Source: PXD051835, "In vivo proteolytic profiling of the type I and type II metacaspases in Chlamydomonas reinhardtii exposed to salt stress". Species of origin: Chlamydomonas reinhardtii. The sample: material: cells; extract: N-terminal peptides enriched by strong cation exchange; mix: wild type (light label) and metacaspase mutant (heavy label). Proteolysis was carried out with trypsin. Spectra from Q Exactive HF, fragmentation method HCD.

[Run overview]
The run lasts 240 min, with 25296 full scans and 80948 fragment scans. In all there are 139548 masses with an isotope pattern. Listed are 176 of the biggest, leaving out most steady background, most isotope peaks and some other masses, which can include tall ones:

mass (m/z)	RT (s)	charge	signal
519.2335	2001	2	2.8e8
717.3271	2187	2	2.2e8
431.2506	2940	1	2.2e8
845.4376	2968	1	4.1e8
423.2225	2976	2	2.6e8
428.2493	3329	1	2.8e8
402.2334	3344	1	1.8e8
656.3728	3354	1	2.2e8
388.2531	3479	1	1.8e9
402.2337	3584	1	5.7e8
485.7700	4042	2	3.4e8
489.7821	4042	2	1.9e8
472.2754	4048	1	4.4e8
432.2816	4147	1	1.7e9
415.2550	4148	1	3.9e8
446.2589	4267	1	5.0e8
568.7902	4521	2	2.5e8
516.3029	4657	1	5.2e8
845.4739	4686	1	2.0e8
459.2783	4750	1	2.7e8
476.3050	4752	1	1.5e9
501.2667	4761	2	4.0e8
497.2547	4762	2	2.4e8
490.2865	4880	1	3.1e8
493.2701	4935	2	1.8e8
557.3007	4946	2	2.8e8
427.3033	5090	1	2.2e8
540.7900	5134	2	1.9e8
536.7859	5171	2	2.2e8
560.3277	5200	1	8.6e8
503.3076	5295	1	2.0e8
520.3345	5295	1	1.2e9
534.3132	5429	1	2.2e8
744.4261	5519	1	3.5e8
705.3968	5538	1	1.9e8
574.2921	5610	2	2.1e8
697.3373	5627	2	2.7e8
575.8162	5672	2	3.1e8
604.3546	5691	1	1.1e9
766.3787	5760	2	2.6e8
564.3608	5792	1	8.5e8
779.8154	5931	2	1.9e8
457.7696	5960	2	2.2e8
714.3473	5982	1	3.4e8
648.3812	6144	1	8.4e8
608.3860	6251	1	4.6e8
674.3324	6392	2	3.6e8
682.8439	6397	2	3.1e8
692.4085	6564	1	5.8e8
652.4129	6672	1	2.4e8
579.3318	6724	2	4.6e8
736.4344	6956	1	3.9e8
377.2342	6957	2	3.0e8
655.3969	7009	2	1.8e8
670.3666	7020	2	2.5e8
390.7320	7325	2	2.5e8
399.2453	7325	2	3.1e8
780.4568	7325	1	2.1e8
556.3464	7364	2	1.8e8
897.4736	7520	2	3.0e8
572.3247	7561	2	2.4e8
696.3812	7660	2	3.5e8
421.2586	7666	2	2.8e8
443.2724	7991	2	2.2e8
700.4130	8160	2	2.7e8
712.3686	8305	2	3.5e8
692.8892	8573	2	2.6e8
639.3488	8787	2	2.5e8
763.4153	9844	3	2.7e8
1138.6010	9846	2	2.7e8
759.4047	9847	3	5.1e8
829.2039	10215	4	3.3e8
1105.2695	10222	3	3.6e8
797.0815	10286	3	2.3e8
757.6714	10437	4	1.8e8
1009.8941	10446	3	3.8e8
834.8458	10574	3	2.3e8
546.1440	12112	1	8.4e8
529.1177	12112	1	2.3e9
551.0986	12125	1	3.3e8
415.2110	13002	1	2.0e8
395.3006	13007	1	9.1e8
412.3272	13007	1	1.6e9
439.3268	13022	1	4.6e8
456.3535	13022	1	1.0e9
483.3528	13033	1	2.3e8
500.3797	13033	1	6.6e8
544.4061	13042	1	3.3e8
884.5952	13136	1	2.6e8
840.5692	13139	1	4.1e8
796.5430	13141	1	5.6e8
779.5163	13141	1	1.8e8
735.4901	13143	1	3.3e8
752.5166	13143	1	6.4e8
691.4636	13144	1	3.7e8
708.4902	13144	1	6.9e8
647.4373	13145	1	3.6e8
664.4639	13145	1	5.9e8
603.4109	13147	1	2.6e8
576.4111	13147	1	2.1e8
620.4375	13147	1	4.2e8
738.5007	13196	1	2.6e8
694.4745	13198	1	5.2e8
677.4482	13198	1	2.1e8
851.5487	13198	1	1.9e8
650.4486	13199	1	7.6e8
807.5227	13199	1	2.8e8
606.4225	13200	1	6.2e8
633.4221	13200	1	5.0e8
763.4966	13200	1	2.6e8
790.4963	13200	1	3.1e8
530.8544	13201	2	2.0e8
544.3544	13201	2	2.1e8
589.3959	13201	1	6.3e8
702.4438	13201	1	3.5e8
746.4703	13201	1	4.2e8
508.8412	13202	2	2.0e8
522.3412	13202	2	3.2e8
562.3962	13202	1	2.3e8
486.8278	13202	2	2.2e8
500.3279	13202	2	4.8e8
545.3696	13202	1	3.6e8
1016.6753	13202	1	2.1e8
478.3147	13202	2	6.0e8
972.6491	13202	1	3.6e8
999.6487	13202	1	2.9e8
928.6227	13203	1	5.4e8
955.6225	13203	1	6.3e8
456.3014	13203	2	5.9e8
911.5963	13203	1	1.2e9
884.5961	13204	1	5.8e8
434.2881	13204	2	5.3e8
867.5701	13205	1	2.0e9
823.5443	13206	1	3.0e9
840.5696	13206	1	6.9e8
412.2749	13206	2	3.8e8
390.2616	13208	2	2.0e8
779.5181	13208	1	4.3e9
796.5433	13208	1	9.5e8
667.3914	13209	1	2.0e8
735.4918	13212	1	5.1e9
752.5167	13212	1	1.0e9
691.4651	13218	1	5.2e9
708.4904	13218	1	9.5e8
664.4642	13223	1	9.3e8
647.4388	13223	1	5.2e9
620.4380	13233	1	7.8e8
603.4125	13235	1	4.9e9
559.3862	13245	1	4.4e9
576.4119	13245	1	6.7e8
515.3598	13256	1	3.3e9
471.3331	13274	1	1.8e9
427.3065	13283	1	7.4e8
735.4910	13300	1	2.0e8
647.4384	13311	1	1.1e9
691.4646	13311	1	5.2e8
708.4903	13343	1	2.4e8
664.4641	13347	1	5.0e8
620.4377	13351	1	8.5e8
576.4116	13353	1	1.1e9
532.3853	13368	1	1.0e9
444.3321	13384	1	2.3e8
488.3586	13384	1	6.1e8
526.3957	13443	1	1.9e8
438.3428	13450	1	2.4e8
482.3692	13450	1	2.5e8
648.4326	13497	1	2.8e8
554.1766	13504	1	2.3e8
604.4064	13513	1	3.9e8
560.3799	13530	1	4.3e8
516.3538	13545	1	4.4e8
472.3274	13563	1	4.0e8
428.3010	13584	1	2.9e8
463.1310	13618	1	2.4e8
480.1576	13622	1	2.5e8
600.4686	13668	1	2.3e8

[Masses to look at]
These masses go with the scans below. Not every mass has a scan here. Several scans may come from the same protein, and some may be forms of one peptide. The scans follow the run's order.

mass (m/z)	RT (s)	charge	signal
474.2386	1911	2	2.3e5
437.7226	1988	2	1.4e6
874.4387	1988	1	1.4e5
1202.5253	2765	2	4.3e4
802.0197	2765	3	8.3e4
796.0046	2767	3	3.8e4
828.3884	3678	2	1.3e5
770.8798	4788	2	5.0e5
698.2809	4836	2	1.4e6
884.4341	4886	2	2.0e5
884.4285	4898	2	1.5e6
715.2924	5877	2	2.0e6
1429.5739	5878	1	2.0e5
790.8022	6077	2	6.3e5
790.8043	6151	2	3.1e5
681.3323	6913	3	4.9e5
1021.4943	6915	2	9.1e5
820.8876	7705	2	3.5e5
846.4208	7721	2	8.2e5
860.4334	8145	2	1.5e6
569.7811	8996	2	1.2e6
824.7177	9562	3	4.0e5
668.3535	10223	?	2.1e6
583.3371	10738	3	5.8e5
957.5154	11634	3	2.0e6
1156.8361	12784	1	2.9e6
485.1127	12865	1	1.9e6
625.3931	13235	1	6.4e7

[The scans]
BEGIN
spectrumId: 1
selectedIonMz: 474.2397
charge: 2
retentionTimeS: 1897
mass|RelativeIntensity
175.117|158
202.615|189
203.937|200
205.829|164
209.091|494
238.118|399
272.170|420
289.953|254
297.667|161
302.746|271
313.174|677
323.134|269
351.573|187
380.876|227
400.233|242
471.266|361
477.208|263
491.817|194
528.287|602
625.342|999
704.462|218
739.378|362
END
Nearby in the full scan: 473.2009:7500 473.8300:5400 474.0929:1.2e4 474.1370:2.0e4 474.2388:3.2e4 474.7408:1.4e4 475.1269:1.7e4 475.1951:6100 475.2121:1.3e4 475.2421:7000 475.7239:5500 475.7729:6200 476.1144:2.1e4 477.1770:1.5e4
Peptide candidates: {"[-17.0265]-QPGGPGAQPR": "confident"}
Peaks accounted for: y1 175.117 | y2 272.170 | y3 400.233 | y4 471.266 | y5 528.287 | y6 625.342 | y6²⁺ 313.174 | y8 739.378 | b2 209.091 | b4 323.134 | b6 477.208 | a3 238.118

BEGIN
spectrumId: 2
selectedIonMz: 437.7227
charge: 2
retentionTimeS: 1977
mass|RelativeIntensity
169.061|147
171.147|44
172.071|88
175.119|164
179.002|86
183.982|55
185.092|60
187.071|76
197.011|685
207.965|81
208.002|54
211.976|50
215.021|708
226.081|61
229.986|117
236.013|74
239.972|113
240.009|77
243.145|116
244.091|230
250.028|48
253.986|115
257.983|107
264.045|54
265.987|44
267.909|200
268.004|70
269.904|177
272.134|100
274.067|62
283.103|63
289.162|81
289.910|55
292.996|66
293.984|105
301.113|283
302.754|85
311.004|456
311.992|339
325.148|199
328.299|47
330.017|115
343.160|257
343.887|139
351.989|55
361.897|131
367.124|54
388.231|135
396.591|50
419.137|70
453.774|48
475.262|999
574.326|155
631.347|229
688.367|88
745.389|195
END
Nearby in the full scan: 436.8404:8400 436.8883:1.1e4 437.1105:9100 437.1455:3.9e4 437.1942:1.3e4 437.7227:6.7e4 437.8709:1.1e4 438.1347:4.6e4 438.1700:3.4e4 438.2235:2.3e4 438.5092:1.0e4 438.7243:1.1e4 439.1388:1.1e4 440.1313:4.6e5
Peptide candidates: {"[+42.0106]-SGGGVSVNR": "confident"}
Peaks accounted for: y1 175.119 | y2 289.162 | y3 388.231 | y4 475.262 | y5 574.326 | y6 631.347 | y7 688.367 | y8 745.389 | b2 187.071 | b3 244.091 | b4 301.113 | y2-NH3 272.134 | b2-H2O 169.061 | b3-H2O 226.081 | b4-H2O 283.103 | internal GGG 172.071

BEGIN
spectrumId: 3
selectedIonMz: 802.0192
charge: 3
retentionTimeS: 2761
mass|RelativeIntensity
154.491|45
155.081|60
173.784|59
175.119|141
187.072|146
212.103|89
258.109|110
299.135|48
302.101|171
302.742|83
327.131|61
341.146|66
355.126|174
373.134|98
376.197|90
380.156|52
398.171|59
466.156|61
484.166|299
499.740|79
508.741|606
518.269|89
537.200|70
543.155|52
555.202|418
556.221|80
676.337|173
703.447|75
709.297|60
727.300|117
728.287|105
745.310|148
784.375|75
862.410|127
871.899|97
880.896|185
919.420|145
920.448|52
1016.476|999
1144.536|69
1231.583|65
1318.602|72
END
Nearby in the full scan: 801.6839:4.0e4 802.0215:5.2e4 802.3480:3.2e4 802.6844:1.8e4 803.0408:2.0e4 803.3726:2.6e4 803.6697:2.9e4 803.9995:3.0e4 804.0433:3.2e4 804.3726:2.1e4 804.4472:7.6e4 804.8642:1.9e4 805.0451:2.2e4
Peptide candidates: {"QADGEAAPNSSGSSGAPGGEGTAAGSGR at M+1": "leaning", "Q[+0.9840]ADGEAAPNSSGSSGAPGGEGTAAGSGR": "doubtful"}
Peaks accounted for under the best match: y1 175.119 | y4 376.197 | y6 518.269 | y8 676.337 | y10 862.410 | y11 919.420 | y12 1016.476 | y12²⁺ 508.741 | y14 1144.536 | y16 1318.602 | y21²⁺ 880.896 | y12-H2O²⁺ 499.740 | y21-H2O²⁺ 871.899 | b4-NH3 355.126 | b5-NH3 484.166 | b6-NH3 555.202 | internal PG 155.081 | internal AD 187.072 | internal PN 212.103 | internal GEA 258.109 | internal PNS 299.135 | internal DGE 302.101 | internal PGGE 341.146 | internal ADGE 373.134 | internal PGGEG 398.171

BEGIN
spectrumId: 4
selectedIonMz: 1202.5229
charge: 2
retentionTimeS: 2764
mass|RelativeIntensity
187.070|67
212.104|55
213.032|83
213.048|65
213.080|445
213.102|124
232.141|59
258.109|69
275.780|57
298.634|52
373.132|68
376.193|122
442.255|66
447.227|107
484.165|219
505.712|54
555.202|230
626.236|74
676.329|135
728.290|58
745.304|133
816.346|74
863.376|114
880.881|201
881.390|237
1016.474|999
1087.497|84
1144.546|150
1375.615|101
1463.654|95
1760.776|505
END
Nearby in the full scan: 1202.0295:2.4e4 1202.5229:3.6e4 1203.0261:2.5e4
Peptide candidates: {"QADGEAAPNSSGSSGAPGGEGTAAGSGR at M+1": "tentative", "Q[+0.9840]ADGEAAPNSSGSSGAPGGEGTAAGSGR": "doubtful"}
Peaks accounted for under the best match: y2 232.141 | y4 376.193 | y5 447.227 | y8 676.329 | y12 1016.474 | y13 1087.497 | y14 1144.546 | y17 1375.615 | y21 1760.776 | y21²⁺ 880.881 | b5-NH3 484.165 | b6-NH3 555.202 | b7-NH3 626.236 | internal AD 187.070 | internal PN 212.104 | internal GEA 258.109 | internal ADGE 373.132 | y21²⁺ M+1 881.390

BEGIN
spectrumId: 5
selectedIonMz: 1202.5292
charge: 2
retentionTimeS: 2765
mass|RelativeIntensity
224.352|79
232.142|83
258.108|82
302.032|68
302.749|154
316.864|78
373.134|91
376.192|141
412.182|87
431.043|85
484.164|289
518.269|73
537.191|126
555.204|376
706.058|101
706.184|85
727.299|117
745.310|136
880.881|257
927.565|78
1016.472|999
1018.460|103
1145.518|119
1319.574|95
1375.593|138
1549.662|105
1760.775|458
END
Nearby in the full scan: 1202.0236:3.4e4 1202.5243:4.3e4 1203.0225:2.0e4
Peptide candidates: {"QADGEAAPNSSGSSGAPGGEGTAAGSGR at M+1": "leaning", "Q[+0.9840]ADGEAAPNSSGSSGAPGGEGTAAGSGR": "doubtful"}
Peaks accounted for under the best match: y2 232.142 | y4 376.192 | y6 518.269 | y12 1016.472 | y17 1375.593 | y19 1549.662 | y21 1760.775 | y21²⁺ 880.881 | b5-NH3 484.164 | b6-NH3 555.204 | internal GEA 258.108 | internal ADGE 373.134

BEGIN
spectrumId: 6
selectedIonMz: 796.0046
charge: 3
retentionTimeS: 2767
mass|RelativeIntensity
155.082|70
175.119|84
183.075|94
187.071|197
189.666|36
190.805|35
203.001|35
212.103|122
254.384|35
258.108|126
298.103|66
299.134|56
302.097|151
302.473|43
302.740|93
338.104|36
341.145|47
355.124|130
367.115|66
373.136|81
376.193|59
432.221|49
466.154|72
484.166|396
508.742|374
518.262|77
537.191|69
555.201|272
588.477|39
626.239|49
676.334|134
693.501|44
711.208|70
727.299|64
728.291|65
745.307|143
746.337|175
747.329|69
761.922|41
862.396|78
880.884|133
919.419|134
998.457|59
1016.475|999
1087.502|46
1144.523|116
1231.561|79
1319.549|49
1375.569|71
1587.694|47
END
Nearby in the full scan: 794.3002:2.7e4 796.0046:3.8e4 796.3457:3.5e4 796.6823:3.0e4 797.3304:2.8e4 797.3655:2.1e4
Peptide candidates: {"[-17.0265]-QADGEAAPNSSGSSGAPGGEGTAAGSGR": "confident"}
Peaks accounted for: y1 175.119 | y4 376.193 | y6 518.262 | y8 676.334 | y10 862.396 | y11 919.419 | y12 1016.475 | y12²⁺ 508.742 | y13 1087.502 | y14 1144.523 | y15 1231.561 | y21²⁺ 880.884 | b2 183.075 | b3 298.103 | b4 355.124 | b5 484.166 | b6 555.201 | b7 626.239 | y12-H2O 998.457 | b4-NH3 338.104 | b5-H2O 466.154 | b6-H2O 537.191 | a2 155.082 | internal AD 187.071 | internal PN 212.103 | internal GEA 258.108 | internal PNS 299.134 | internal DGE 302.097 | internal PGGE 341.145 | internal ADGE 373.136

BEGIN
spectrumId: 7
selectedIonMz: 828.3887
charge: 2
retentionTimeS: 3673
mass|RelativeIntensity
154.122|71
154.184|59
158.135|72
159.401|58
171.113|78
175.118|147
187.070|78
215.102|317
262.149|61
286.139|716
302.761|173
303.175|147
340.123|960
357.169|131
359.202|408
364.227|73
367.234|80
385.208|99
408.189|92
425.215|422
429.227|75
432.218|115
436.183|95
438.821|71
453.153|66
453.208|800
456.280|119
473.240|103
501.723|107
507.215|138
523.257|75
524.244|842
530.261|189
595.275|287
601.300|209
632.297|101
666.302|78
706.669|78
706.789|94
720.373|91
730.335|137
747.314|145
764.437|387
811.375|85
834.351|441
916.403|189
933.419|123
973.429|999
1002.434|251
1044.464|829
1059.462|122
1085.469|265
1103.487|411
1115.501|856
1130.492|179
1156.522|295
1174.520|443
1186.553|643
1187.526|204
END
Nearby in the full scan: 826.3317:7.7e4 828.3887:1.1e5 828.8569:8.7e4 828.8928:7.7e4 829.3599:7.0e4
Peptide candidates: {"QGNGLAAAGGEEAGNPSR": "confident"}
Peaks accounted for: y1 175.118 | y2 262.149 | y3 359.202 | y4 473.240 | y5 530.261 | y6 601.300 | y7 730.335 | y9 916.403 | y10 973.429 | y11 1044.464 | y12 1115.501 | b4-NH3 340.123 | b5-NH3 453.208 | b6-H2O 523.257 | b6-NH3 524.244 | b7-NH3 595.275 | internal GL 171.113 | internal GE 187.070

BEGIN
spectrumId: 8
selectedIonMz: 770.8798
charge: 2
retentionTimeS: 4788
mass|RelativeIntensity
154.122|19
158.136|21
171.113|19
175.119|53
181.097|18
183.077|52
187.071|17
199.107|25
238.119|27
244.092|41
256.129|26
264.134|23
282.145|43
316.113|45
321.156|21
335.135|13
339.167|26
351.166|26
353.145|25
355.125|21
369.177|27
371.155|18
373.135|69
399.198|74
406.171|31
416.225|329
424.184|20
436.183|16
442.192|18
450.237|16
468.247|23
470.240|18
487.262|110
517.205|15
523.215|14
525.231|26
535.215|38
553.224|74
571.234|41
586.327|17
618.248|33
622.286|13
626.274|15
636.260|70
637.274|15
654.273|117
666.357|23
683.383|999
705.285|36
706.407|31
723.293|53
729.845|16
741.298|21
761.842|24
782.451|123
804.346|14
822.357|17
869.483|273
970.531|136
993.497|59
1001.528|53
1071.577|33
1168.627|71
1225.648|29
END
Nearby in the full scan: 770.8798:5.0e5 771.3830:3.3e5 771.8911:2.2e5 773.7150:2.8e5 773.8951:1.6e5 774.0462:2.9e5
Peptide candidates: {"[+42.0106]-SADGPTTSVPVAPGSR": "confident"}
Peaks accounted for: y1 175.119 | y4 416.225 | y5 487.262 | y6 586.327 | y7 683.383 | y8 782.451 | y9 869.483 | y10 970.531 | y11 1071.577 | y12 1168.627 | y13 1225.648 | b3 316.113 | b4 373.135 | b6 571.234 | y4-NH3 399.198 | y5-NH3 470.240 | y7-NH3 666.357 | b2-H2O 183.077 | b4-H2O 355.125 | b6-H2O 553.224 | b7-H2O 654.273 | b8-H2O 741.298 | internal VA 171.113 | internal PT-H2O 181.097 | internal AD 187.071 | internal PT 199.107 | internal GPT-H2O 238.119 | internal ADG 244.092 | internal GPT 256.129 | internal DGPT 371.155

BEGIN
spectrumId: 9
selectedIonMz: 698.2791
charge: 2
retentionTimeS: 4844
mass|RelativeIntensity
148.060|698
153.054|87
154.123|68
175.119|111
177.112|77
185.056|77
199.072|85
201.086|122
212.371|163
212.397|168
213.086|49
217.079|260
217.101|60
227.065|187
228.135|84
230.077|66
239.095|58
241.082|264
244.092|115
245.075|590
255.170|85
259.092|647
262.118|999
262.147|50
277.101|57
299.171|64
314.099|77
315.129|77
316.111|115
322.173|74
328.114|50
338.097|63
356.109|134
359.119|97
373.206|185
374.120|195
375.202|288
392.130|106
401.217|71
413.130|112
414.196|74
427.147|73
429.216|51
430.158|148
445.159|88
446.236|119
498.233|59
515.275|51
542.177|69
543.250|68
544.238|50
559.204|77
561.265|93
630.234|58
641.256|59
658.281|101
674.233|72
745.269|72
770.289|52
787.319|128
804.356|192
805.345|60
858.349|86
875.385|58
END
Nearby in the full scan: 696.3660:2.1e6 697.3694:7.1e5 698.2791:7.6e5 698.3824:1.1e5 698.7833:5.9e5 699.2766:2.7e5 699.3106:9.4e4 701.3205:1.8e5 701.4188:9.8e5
Peptide candidates: {"FNIADNEAEDEE": "confident"}
Peaks accounted for: y1 148.060 | y2 277.101 | y3 392.130 | b2 262.118 | b3 375.202 | b4 446.236 | b5 561.265 | b7 804.356 | b8 875.385 | y2-H2O 259.092 | y3-H2O 374.120 | b4-NH3 429.216 | b5-H2O 543.250 | b5-NH3 544.238 | b6-NH3 658.281 | b7-NH3 787.319 | b8-NH3 858.349 | internal EA 201.086 | internal ED-H2O 227.065 | internal NI 228.135 | internal DN 230.077 | internal NE 244.092 | internal ED 245.075 | internal NIA 299.171 | internal NEA 315.129 | internal AED 316.111 | internal DNE 359.119 | internal NIAD 414.196 | internal ADNE 430.158 | internal EAED 445.159

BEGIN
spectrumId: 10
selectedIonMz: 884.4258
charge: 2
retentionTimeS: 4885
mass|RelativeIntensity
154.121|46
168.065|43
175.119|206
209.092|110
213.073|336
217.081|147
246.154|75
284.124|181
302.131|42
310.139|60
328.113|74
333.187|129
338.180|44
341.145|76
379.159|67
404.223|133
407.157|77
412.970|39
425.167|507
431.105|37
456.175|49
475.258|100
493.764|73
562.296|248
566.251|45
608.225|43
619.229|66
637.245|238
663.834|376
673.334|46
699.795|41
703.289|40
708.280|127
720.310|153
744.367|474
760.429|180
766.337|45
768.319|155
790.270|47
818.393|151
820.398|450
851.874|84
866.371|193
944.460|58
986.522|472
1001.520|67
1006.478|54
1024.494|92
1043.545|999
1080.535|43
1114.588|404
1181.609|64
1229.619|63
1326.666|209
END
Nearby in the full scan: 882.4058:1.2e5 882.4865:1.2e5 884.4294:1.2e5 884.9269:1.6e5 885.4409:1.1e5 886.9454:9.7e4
Peptide candidates: {"QPTDPDAGPEK[+70.0419]SAASAR": "fairly confident"}
Peaks accounted for: y1 175.119 | y2 246.154 | y3 333.187 | y4 404.223 | y5 475.258 | y6 562.296 | y7 760.429 | y9 986.522 | y9²⁺ 493.764 | y10 1043.545 | y11 1114.588 | y12 1229.619 | y13 1326.666 | y13²⁺ 663.834 | y16²⁺ 820.398 | b2-NH3 209.092 | b3-NH3 310.139 | b4-NH3 425.167 | b6-NH3 637.245 | b7-NH3 708.280 | internal TD 217.081 | internal PDA 284.124 | internal DPD 328.113 | internal PDAG 341.145

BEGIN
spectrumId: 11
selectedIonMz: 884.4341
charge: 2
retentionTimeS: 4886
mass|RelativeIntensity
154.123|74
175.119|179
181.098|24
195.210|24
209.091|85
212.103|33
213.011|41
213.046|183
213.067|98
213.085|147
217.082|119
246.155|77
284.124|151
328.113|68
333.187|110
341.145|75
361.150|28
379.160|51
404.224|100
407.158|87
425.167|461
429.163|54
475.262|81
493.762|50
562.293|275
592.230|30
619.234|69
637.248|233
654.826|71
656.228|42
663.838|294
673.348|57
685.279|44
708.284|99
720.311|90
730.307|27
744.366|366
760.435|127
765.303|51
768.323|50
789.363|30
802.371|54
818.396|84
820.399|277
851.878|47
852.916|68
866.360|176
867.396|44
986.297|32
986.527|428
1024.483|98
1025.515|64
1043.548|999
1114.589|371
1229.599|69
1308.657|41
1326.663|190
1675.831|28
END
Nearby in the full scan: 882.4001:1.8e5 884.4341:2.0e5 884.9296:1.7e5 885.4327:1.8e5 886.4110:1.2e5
The same precursor as scan 10 and at about the same time. Recurring here: scan 10's y9, y9²⁺, y10, y11, y12, y13, y13²⁺ and y16²⁺.
Peptide candidates: {"QPTDPDAGPEK[+70.0419]SAASAR": "fairly confident"}
Peaks accounted for: y1 175.119 | y2 246.155 | y3 333.187 | y4 404.224 | y5 475.262 | y6 562.293 | y7 760.435 | y9 986.527 | y9²⁺ 493.762 | y10 1043.548 | y11 1114.589 | y12 1229.599 | y13 1326.663 | y13²⁺ 663.838 | y16²⁺ 820.399 | y13-H2O 1308.657 | y13-H2O²⁺ 654.826 | b2-NH3 209.091 | b4-NH3 425.167 | b6-NH3 637.248 | b7-NH3 708.284 | b8-NH3 765.303 | internal TD 217.082 | internal PDA 284.124 | internal DPD 328.113 | internal PDAG 341.145 | internal TDPD 429.163

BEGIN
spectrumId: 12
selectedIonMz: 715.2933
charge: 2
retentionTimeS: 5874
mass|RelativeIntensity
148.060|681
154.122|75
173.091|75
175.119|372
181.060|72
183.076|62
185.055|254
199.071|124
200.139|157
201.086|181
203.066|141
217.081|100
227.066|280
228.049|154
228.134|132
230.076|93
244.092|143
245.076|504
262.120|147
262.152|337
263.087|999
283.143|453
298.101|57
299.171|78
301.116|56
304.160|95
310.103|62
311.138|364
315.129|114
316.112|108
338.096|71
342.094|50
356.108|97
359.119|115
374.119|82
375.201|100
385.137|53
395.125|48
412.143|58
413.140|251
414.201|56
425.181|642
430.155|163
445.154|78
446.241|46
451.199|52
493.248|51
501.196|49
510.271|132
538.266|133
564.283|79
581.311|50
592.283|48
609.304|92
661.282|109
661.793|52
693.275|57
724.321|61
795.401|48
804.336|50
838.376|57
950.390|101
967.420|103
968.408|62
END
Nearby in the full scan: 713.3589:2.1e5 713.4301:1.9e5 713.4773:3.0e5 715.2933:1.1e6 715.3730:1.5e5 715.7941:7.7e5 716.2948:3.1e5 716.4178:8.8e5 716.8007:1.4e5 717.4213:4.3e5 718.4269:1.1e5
Peptide candidates: {"YFNIADNEAEDE": "confident"}
Peaks accounted for: y1 148.060 | y2 263.087 | b2 311.138 | b3 425.181 | b4 538.266 | b5 609.304 | b6 724.321 | b7 838.376 | b8 967.420 | y2-H2O 245.076 | y3-H2O 374.119 | y4-H2O 445.154 | b5-NH3 592.283 | b8-NH3 950.390 | a2 283.143 | a4 510.271 | internal EA-CO 173.091 | internal EA-H2O 183.076 | internal NI-CO 200.139 | internal EA 201.086 | internal NI 228.134 | internal DN 230.076 | internal NE 244.092 | internal FN 262.120 | internal AED-H2O 298.101 | internal NIA 299.171 | internal ADN 301.116 | internal NEA 315.129 | internal AED 316.112 | internal DNE 359.119 | internal FNI 375.201 | internal ADNE 430.155 | internal FNIA 446.241

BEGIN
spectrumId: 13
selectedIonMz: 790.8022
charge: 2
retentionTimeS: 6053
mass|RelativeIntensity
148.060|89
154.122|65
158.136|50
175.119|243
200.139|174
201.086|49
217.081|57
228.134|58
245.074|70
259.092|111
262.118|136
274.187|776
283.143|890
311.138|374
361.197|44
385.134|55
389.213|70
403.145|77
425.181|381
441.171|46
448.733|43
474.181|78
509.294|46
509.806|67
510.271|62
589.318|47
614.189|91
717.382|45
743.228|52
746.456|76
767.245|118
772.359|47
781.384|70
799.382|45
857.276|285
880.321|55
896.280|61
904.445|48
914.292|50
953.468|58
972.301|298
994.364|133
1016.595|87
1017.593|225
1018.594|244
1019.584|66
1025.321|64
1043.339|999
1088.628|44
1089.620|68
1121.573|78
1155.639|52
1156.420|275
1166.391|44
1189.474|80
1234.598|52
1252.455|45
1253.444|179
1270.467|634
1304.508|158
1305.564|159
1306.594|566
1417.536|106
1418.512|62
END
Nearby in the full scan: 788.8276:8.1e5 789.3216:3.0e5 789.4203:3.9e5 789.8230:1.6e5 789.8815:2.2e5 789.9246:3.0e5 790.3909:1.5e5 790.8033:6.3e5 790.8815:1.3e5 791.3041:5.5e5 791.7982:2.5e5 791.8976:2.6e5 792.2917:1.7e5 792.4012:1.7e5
Against scan 12, this peptide measures about 151.02 Da heavier. The peaks in common include scan 12's b2, b3 and y1.
Peptide candidates: {"YFNIADNEAEDEE with a sodium ion in place of a proton (+21.982 Da); the site is not settled": "fairly confident"}
Peaks accounted for: y1 148.060 | y5 614.189 | y6 743.228 | y7 857.276 | y8 972.301 | y9 1043.339 | y10 1156.420 | y11 1270.467 | y12 1417.536 | b2 311.138 | b3 425.181 | b11 1304.508 | y2-H2O 259.092 | y9-H2O 1025.321 | y11-H2O 1252.455 | y11-NH3 1253.444 | a2 283.143 | internal NI-CO 200.139 | internal EA 201.086 | internal NI 228.134 | internal FN 262.118

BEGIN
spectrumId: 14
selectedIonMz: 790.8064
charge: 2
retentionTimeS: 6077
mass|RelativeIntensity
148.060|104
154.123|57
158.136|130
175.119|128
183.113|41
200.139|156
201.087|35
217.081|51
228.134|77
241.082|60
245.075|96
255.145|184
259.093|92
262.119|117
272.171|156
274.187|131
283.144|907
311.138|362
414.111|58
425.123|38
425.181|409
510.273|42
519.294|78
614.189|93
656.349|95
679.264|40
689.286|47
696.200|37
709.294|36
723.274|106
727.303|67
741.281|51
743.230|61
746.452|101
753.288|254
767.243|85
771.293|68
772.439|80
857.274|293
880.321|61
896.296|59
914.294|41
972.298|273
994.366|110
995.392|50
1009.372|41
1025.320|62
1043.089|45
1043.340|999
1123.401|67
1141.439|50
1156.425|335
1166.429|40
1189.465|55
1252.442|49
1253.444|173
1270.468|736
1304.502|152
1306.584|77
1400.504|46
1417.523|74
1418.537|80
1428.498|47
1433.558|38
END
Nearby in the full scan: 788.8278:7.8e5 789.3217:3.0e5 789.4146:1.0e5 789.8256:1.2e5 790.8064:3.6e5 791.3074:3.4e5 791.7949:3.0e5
Same precursor as scan 13 and at about the same time. The peaks in common include scan 13's y5, y6, y7, y8, y9, y10, y11 and y12.
Peptide candidates: {"YFNIADNEAEDEE plus a sodium ion in place of a proton (+21.982 Da), site not determined": "fairly confident"}
Peaks accounted for: y1 148.060 | y3 414.111 | y5 614.189 | y6 743.230 | y7 857.274 | y8 972.298 | y9 1043.340 | y10 1156.425 | y11 1270.468 | y12 1417.523 | b2 311.138 | b3 425.181 | b11 1304.502 | y2-H2O 259.093 | y9-H2O 1025.320 | y11-NH3 1253.444 | y12-NH3 1400.504 | a2 283.144 | internal NI-CO 200.139 | internal EA 201.087 | internal NI 228.134 | internal FN 262.119 | y12 M+1 1418.537

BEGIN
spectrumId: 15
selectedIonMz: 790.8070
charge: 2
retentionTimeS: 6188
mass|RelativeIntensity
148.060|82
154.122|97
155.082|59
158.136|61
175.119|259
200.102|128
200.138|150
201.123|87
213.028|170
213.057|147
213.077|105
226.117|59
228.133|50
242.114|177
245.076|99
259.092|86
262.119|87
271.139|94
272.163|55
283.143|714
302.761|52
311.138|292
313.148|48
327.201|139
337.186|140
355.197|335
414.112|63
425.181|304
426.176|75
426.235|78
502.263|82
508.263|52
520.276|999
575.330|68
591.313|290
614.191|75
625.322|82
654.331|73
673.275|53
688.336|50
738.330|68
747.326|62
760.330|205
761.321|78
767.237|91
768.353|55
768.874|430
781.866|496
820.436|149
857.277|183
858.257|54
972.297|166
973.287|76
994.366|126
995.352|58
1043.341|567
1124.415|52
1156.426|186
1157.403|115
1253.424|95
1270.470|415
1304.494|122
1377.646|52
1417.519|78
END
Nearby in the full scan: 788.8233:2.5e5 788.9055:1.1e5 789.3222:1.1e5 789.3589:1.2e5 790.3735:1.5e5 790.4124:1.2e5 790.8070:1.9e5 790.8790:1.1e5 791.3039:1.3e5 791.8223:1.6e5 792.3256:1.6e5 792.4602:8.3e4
Same precursor as scan 14, but 2 min later. A modification may sit on another residue here, which would move the fragments between the two sites. The peaks in common include that scan's y1, y3, y5, y7, y8, y9, y10 and y11.
Peptide candidates: {"YFNIADNEAEDEE + a sodium ion in place of a proton (+21.982 Da) (site open)": "fairly confident"}
Peaks accounted for: y1 148.060 | y3 414.112 | y5 614.191 | y7 857.277 | y8 972.297 | y9 1043.341 | y10 1156.426 | y11 1270.470 | b2 311.138 | b3 425.181 | a2 283.143

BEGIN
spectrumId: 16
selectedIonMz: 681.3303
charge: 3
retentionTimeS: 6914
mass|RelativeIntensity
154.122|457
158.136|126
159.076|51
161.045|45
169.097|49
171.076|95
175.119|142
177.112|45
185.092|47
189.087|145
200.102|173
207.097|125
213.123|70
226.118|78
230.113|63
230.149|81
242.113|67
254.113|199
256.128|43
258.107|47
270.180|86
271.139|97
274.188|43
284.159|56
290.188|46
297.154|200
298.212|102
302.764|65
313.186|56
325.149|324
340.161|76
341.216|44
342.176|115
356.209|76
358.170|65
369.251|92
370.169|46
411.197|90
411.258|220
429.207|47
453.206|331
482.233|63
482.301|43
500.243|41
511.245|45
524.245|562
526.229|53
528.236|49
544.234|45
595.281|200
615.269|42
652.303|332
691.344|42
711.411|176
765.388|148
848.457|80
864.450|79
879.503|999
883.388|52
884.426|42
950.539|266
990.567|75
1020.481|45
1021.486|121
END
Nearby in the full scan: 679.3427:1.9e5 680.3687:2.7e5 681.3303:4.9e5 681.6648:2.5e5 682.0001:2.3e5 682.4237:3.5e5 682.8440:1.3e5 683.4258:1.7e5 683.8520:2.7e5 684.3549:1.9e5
Peptide candidates: {"[-17.0265]-QAAAQAAGLVAGGSEAAAGTGAAST": "fairly confident"}
Peaks accounted for: y2 207.097 | b3 254.113 | b4 325.149 | b5 453.206 | b6 524.245 | b7 595.281 | b8 652.303 | b9 765.388 | b10 864.450 | y2-H2O 189.087 | a3 226.118 | a4 297.154 | p²⁺ 1021.486 | internal AAG 200.102 | internal AGT 230.113 | internal GLV 270.180 | internal AAQ 271.139 | internal AAGL 313.186 | internal AGLV 341.216 | internal AAAQ 342.176

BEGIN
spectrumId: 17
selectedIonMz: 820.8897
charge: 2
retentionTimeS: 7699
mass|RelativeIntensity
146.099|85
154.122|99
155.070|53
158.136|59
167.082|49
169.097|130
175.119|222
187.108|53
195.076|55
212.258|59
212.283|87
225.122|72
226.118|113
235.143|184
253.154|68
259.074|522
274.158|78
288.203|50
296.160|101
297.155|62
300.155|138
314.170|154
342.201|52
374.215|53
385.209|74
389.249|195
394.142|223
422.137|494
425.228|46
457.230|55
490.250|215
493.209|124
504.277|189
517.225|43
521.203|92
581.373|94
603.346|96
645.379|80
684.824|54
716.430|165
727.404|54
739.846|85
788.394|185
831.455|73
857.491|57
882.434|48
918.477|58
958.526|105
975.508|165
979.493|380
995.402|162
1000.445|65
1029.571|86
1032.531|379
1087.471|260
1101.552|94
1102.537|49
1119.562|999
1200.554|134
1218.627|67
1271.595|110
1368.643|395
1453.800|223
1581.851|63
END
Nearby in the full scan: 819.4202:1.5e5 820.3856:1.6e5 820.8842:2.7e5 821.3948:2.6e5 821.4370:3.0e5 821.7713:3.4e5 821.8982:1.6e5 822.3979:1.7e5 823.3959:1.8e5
Peptide candidates: {"QMYVSGGSDLVDTLR": "fairly confident"}
Peaks accounted for: y1 175.119 | y2 288.203 | y3 389.249 | y4 504.277 | y5 603.346 | y6 716.430 | y7 831.455 | y9 975.508 | y10 1032.531 | y11 1119.562 | y12 1218.627 | y11-H2O 1101.552 | y11-NH3 1102.537

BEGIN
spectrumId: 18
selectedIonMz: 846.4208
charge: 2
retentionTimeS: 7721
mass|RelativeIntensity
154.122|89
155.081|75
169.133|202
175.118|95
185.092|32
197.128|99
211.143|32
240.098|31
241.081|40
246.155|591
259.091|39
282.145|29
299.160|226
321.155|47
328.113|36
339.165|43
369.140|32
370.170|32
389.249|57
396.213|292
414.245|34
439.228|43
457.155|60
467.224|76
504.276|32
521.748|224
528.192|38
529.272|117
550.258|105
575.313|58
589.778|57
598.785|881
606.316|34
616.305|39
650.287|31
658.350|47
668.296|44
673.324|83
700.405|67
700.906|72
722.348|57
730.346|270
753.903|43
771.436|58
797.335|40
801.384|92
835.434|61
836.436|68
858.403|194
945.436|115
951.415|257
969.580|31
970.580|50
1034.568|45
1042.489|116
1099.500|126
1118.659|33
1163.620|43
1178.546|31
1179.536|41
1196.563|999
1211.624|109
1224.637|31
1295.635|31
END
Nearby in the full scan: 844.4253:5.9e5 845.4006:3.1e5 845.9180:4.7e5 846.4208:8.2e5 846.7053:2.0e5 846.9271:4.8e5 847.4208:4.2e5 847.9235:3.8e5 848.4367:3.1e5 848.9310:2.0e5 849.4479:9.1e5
Peptide candidates: {"ADLPVPGPSGAGGSPADAR": "confident"}
Peaks accounted for: y1 175.118 | y2 246.155 | y5 529.272 | y6 616.305 | y7 673.324 | y8 730.346 | y9 801.384 | y10 858.403 | y11 945.436 | y12 1042.489 | y12²⁺ 521.748 | y13 1099.500 | y13²⁺ 550.258 | y14 1196.563 | y14²⁺ 598.785 | y15 1295.635 | y14-H2O 1178.546 | y14-NH3 1179.536 | y14-H2O²⁺ 589.778 | b3-H2O 282.145 | b6-H2O 575.313 | internal PG 155.081 | internal PV-CO 169.133 | internal PS 185.092 | internal PV 197.128 | internal LP 211.143 | internal PGPS 339.165 | internal PSGAG 370.170 | internal PGPSGA 467.224

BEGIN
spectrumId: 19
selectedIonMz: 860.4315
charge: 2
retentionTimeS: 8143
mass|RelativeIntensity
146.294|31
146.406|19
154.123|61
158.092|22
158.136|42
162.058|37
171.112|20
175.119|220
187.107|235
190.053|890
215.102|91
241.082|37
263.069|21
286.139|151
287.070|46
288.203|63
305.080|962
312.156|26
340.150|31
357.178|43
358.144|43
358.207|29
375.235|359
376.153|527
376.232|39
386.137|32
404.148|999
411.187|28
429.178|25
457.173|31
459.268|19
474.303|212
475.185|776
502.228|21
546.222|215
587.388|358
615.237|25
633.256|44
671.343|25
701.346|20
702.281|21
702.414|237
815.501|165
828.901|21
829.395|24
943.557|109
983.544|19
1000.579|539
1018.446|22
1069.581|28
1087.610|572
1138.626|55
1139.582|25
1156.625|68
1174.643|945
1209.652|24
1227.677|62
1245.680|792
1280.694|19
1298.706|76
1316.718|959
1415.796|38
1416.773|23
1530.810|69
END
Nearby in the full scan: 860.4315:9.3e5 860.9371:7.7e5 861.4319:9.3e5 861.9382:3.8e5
Peptide candidates: {"[+42.0106]-M[+15.9949]DVAASSGQIDIVSLR": "confident"}
Peaks accounted for: y1 175.119 | y2 288.203 | y3 375.235 | y4 474.303 | y5 587.388 | y6 702.414 | y7 815.501 | y8 943.557 | y9 1000.579 | y10 1087.610 | y11 1174.643 | y12 1245.680 | y13 1316.718 | y14 1415.796 | y15 1530.810 | b1 190.053 | b2 305.080 | b3 404.148 | b4 475.185 | b5 546.222 | b6 633.256 | b10 1018.446 | y1-NH3 158.092 | y3-NH3 358.207 | y9-NH3 983.544 | y11-H2O 1156.625 | y12-H2O 1227.677 | y13-H2O 1298.706 | b2-CH4SO 241.082 | b2-H2O 287.070 | b3-CH4SO 340.150 | b3-H2O 386.137 | b4-CH4SO 411.187 | b4-H2O 457.173 | b7-H2O 702.281 | a1 162.058 | a3 376.153 | internal VA 171.112 | internal VS 187.107 | internal DV 215.102 | internal DVA 286.139 | internal QID 357.178

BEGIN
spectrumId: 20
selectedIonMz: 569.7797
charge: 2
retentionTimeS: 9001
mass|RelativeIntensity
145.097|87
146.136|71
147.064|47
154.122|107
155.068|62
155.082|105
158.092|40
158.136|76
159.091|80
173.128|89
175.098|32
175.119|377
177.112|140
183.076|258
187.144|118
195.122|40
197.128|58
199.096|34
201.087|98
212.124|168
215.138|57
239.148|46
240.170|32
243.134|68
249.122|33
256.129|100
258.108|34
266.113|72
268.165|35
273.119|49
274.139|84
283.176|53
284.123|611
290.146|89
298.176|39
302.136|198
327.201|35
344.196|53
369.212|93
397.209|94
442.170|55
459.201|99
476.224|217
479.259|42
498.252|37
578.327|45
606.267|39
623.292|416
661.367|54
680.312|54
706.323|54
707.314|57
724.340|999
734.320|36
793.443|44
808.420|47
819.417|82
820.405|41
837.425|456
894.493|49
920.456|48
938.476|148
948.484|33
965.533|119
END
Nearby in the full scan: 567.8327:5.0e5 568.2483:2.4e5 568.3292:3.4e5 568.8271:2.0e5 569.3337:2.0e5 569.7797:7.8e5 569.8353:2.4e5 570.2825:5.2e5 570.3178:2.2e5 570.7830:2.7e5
Peptide candidates: {"[+42.0106]-SATLTFWDR": "confident"}
Peaks accounted for: y1 175.119 | y2 290.146 | y3 476.224 | y4 623.292 | y5 724.340 | y6 837.425 | y7 938.476 | b2 201.087 | b3 302.136 | y1-NH3 158.092 | y2-NH3 273.119 | y3-NH3 459.201 | y4-NH3 606.267 | y5-H2O 706.323 | y5-NH3 707.314 | y6-H2O 819.417 | y6-NH3 820.405 | y7-H2O 920.456 | b2-H2O 183.076 | b3-H2O 284.123 | b4-H2O 397.209 | b5-H2O 498.252 | a3 274.139 | internal TL-CO 187.144 | internal TL-H2O 197.128 | internal TL 215.138 | internal TF 249.122 | imm W 159.091

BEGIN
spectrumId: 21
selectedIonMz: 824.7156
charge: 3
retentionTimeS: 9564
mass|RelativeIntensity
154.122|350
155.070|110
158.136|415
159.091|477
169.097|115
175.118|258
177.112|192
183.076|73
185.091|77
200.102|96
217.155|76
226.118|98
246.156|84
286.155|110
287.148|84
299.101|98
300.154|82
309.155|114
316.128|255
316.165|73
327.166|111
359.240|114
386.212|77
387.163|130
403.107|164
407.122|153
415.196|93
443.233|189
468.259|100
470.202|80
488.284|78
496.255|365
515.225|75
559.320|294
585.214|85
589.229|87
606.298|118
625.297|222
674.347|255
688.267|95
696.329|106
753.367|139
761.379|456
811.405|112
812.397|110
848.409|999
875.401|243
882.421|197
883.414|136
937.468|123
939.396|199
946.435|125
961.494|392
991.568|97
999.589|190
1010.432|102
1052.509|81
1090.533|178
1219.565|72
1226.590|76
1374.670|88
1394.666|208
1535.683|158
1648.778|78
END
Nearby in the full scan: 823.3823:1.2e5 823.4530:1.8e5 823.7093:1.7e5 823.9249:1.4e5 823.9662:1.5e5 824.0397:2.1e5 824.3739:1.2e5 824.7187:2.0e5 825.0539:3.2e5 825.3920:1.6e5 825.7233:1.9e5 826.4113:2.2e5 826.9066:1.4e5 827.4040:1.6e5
Peptide candidates: {"[-17.0265]-QVVWEAQLGGSDEELSSDAELAR": "confident"}
Peaks accounted for: y1 175.118 | y2 246.156 | y3 359.240 | y4 488.284 | y5 559.320 | y6 674.347 | y7 761.379 | y8 848.409 | y9 961.494 | y10 1090.533 | y11 1219.565 | y15 1535.683 | y16 1648.778 | b4 496.255 | b5 625.297 | b6 696.329 | b8 937.468 | a4 468.259 | internal AQ 200.102 | internal VW 286.155 | internal WE 316.128 | internal WEA 387.163 | internal VWE 415.196 | internal WEAQ 515.225 | imm W 159.091

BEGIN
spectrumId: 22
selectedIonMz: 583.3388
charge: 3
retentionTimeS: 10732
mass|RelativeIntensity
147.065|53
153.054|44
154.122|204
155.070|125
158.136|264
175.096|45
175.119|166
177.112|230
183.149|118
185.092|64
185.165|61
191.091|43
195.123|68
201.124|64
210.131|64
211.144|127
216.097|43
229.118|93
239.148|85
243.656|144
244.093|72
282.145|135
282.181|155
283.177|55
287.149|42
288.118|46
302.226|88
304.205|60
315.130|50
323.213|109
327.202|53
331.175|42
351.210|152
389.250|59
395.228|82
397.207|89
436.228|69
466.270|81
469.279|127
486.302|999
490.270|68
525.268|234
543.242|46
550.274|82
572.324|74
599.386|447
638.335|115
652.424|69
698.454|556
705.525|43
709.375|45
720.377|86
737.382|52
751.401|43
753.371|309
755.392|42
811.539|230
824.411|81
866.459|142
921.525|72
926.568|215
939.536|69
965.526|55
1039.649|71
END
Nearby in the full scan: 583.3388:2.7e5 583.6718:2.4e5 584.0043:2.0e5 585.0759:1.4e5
Peptide candidates: {"[+42.0106]-AAPLADQLDIVIPTIR": "confident"}
Peaks accounted for: y1 175.119 | y3 389.250 | y4 486.302 | y4²⁺ 243.656 | y5 599.386 | y6 698.454 | y7 811.539 | y8 926.568 | y9 1039.649 | b2 185.092 | b3 282.145 | b4 395.228 | b5 466.270 | y4-NH3 469.279 | internal PL-CO 183.149 | internal LD-CO 201.124 | internal PL 211.144 | internal DQ-CO 216.097 | internal LD 229.118 | internal DQ 244.093 | internal APL 282.181 | internal ADQ 315.130 | internal PLAD 397.207 | internal PLADQ 525.268

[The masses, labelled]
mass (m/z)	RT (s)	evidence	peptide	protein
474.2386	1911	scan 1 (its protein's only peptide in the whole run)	[-17.0265]-QPGGPGAQPR	C3H1-type domain-containing protein (A0A2K3D1I2) (rests on one peptide)
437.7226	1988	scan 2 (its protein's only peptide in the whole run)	[+42.0106]-SGGGVSVNR	CID domain-containing protein (A0A2K3D8T0) (rests on one peptide)
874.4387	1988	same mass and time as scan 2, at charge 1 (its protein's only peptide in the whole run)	[+42.0106]-SGGGVSVNR	CID domain-containing protein (A0A2K3D8T0) (rests on one peptide)
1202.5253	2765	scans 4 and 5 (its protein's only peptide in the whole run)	QADGEAAPNSSGSSGAPGGEGTAAGSGR at M+1 (uncertain)	Aminotransferase class V domain-containing protein (A0A2K3D3B8) (rests on one peptide)
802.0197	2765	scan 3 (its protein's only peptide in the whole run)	QADGEAAPNSSGSSGAPGGEGTAAGSGR at M+1 (uncertain)	Aminotransferase class V domain-containing protein (A0A2K3D3B8) (rests on one peptide)
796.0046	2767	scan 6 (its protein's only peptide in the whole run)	[-17.0265]-QADGEAAPNSSGSSGAPGGEGTAAGSGR	Aminotransferase class V domain-containing protein (A0A2K3D3B8) (rests on one peptide)
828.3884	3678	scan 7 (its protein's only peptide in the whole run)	QGNGLAAAGGEEAGNPSR	RAP domain-containing protein (A0A2K3DMU1) (rests on one peptide)
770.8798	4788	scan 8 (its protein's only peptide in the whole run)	[+42.0106]-SADGPTTSVPVAPGSR	Nuclear pore complex protein Nup85 (A0A2K3DI91) (rests on one peptide)
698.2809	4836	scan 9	FNIADNEAEDEE	Large ribosomal subunit protein eL22 (A8JI94)
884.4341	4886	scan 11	QPTDPDAGPEK[+70.0419]SAASAR	SM/Sec1-family protein (A0A2K3D7R4)
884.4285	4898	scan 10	QPTDPDAGPEK[+70.0419]SAASAR	SM/Sec1-family protein (A0A2K3D7R4)
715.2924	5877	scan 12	YFNIADNEAEDE	Large ribosomal subunit protein eL22 (A8JI94)
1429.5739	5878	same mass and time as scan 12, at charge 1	YFNIADNEAEDE	Large ribosomal subunit protein eL22 (A8JI94)
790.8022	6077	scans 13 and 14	YFNIADNEAEDEE plus a sodium ion in place of a proton (+21.982 Da), site not determined	Large ribosomal subunit protein eL22 (A8JI94)
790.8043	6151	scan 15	YFNIADNEAEDEE + a sodium ion in place of a proton (+21.982 Da) (site open)	Large ribosomal subunit protein eL22 (A8JI94)
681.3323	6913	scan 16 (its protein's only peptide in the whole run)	[-17.0265]-QAAAQAAGLVAGGSEAAAGTGAAST	Uncharacterized protein (A0A2K3DPT3) (rests on one peptide)
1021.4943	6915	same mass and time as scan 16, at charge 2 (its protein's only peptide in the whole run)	[-17.0265]-QAAAQAAGLVAGGSEAAAGTGAAST	Uncharacterized protein (A0A2K3DPT3) (rests on one peptide)
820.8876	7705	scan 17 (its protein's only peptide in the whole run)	QMYVSGGSDLVDTLR	Uncharacterized protein (A8JEB4) (rests on one peptide)
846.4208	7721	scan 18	ADLPVPGPSGAGGSPADAR	GYF domain-containing protein (A8J6R5)
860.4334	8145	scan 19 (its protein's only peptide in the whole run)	[+42.0106]-M[+15.9949]DVAASSGQIDIVSLR	Uncharacterized protein (A0A2K3DRF6) (rests on one peptide)
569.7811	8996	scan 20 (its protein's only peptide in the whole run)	[+42.0106]-SATLTFWDR	glutamate--tRNA ligase (A8JF35) (rests on one peptide)
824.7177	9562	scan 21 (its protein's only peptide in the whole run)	[-17.0265]-QVVWEAQLGGSDEELSSDAELAR	Uncharacterized protein (A0A2K3D540) (rests on one peptide)
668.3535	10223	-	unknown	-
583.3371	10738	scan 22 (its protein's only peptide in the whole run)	[+42.0106]-AAPLADQLDIVIPTIR	EZY11 (rests on one peptide)
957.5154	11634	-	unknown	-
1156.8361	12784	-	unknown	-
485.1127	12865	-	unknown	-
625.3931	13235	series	probably an ethoxylated polymer, one of a series with steps of C2H4O	-

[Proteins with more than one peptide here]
- Scans 9, 12, 13, 14 and 15: 3 peptides of Large ribosomal subunit protein eL22 (CHLRE_07g357850v5, A8JI94). These scans cover residues 115-127 of its 127 residues.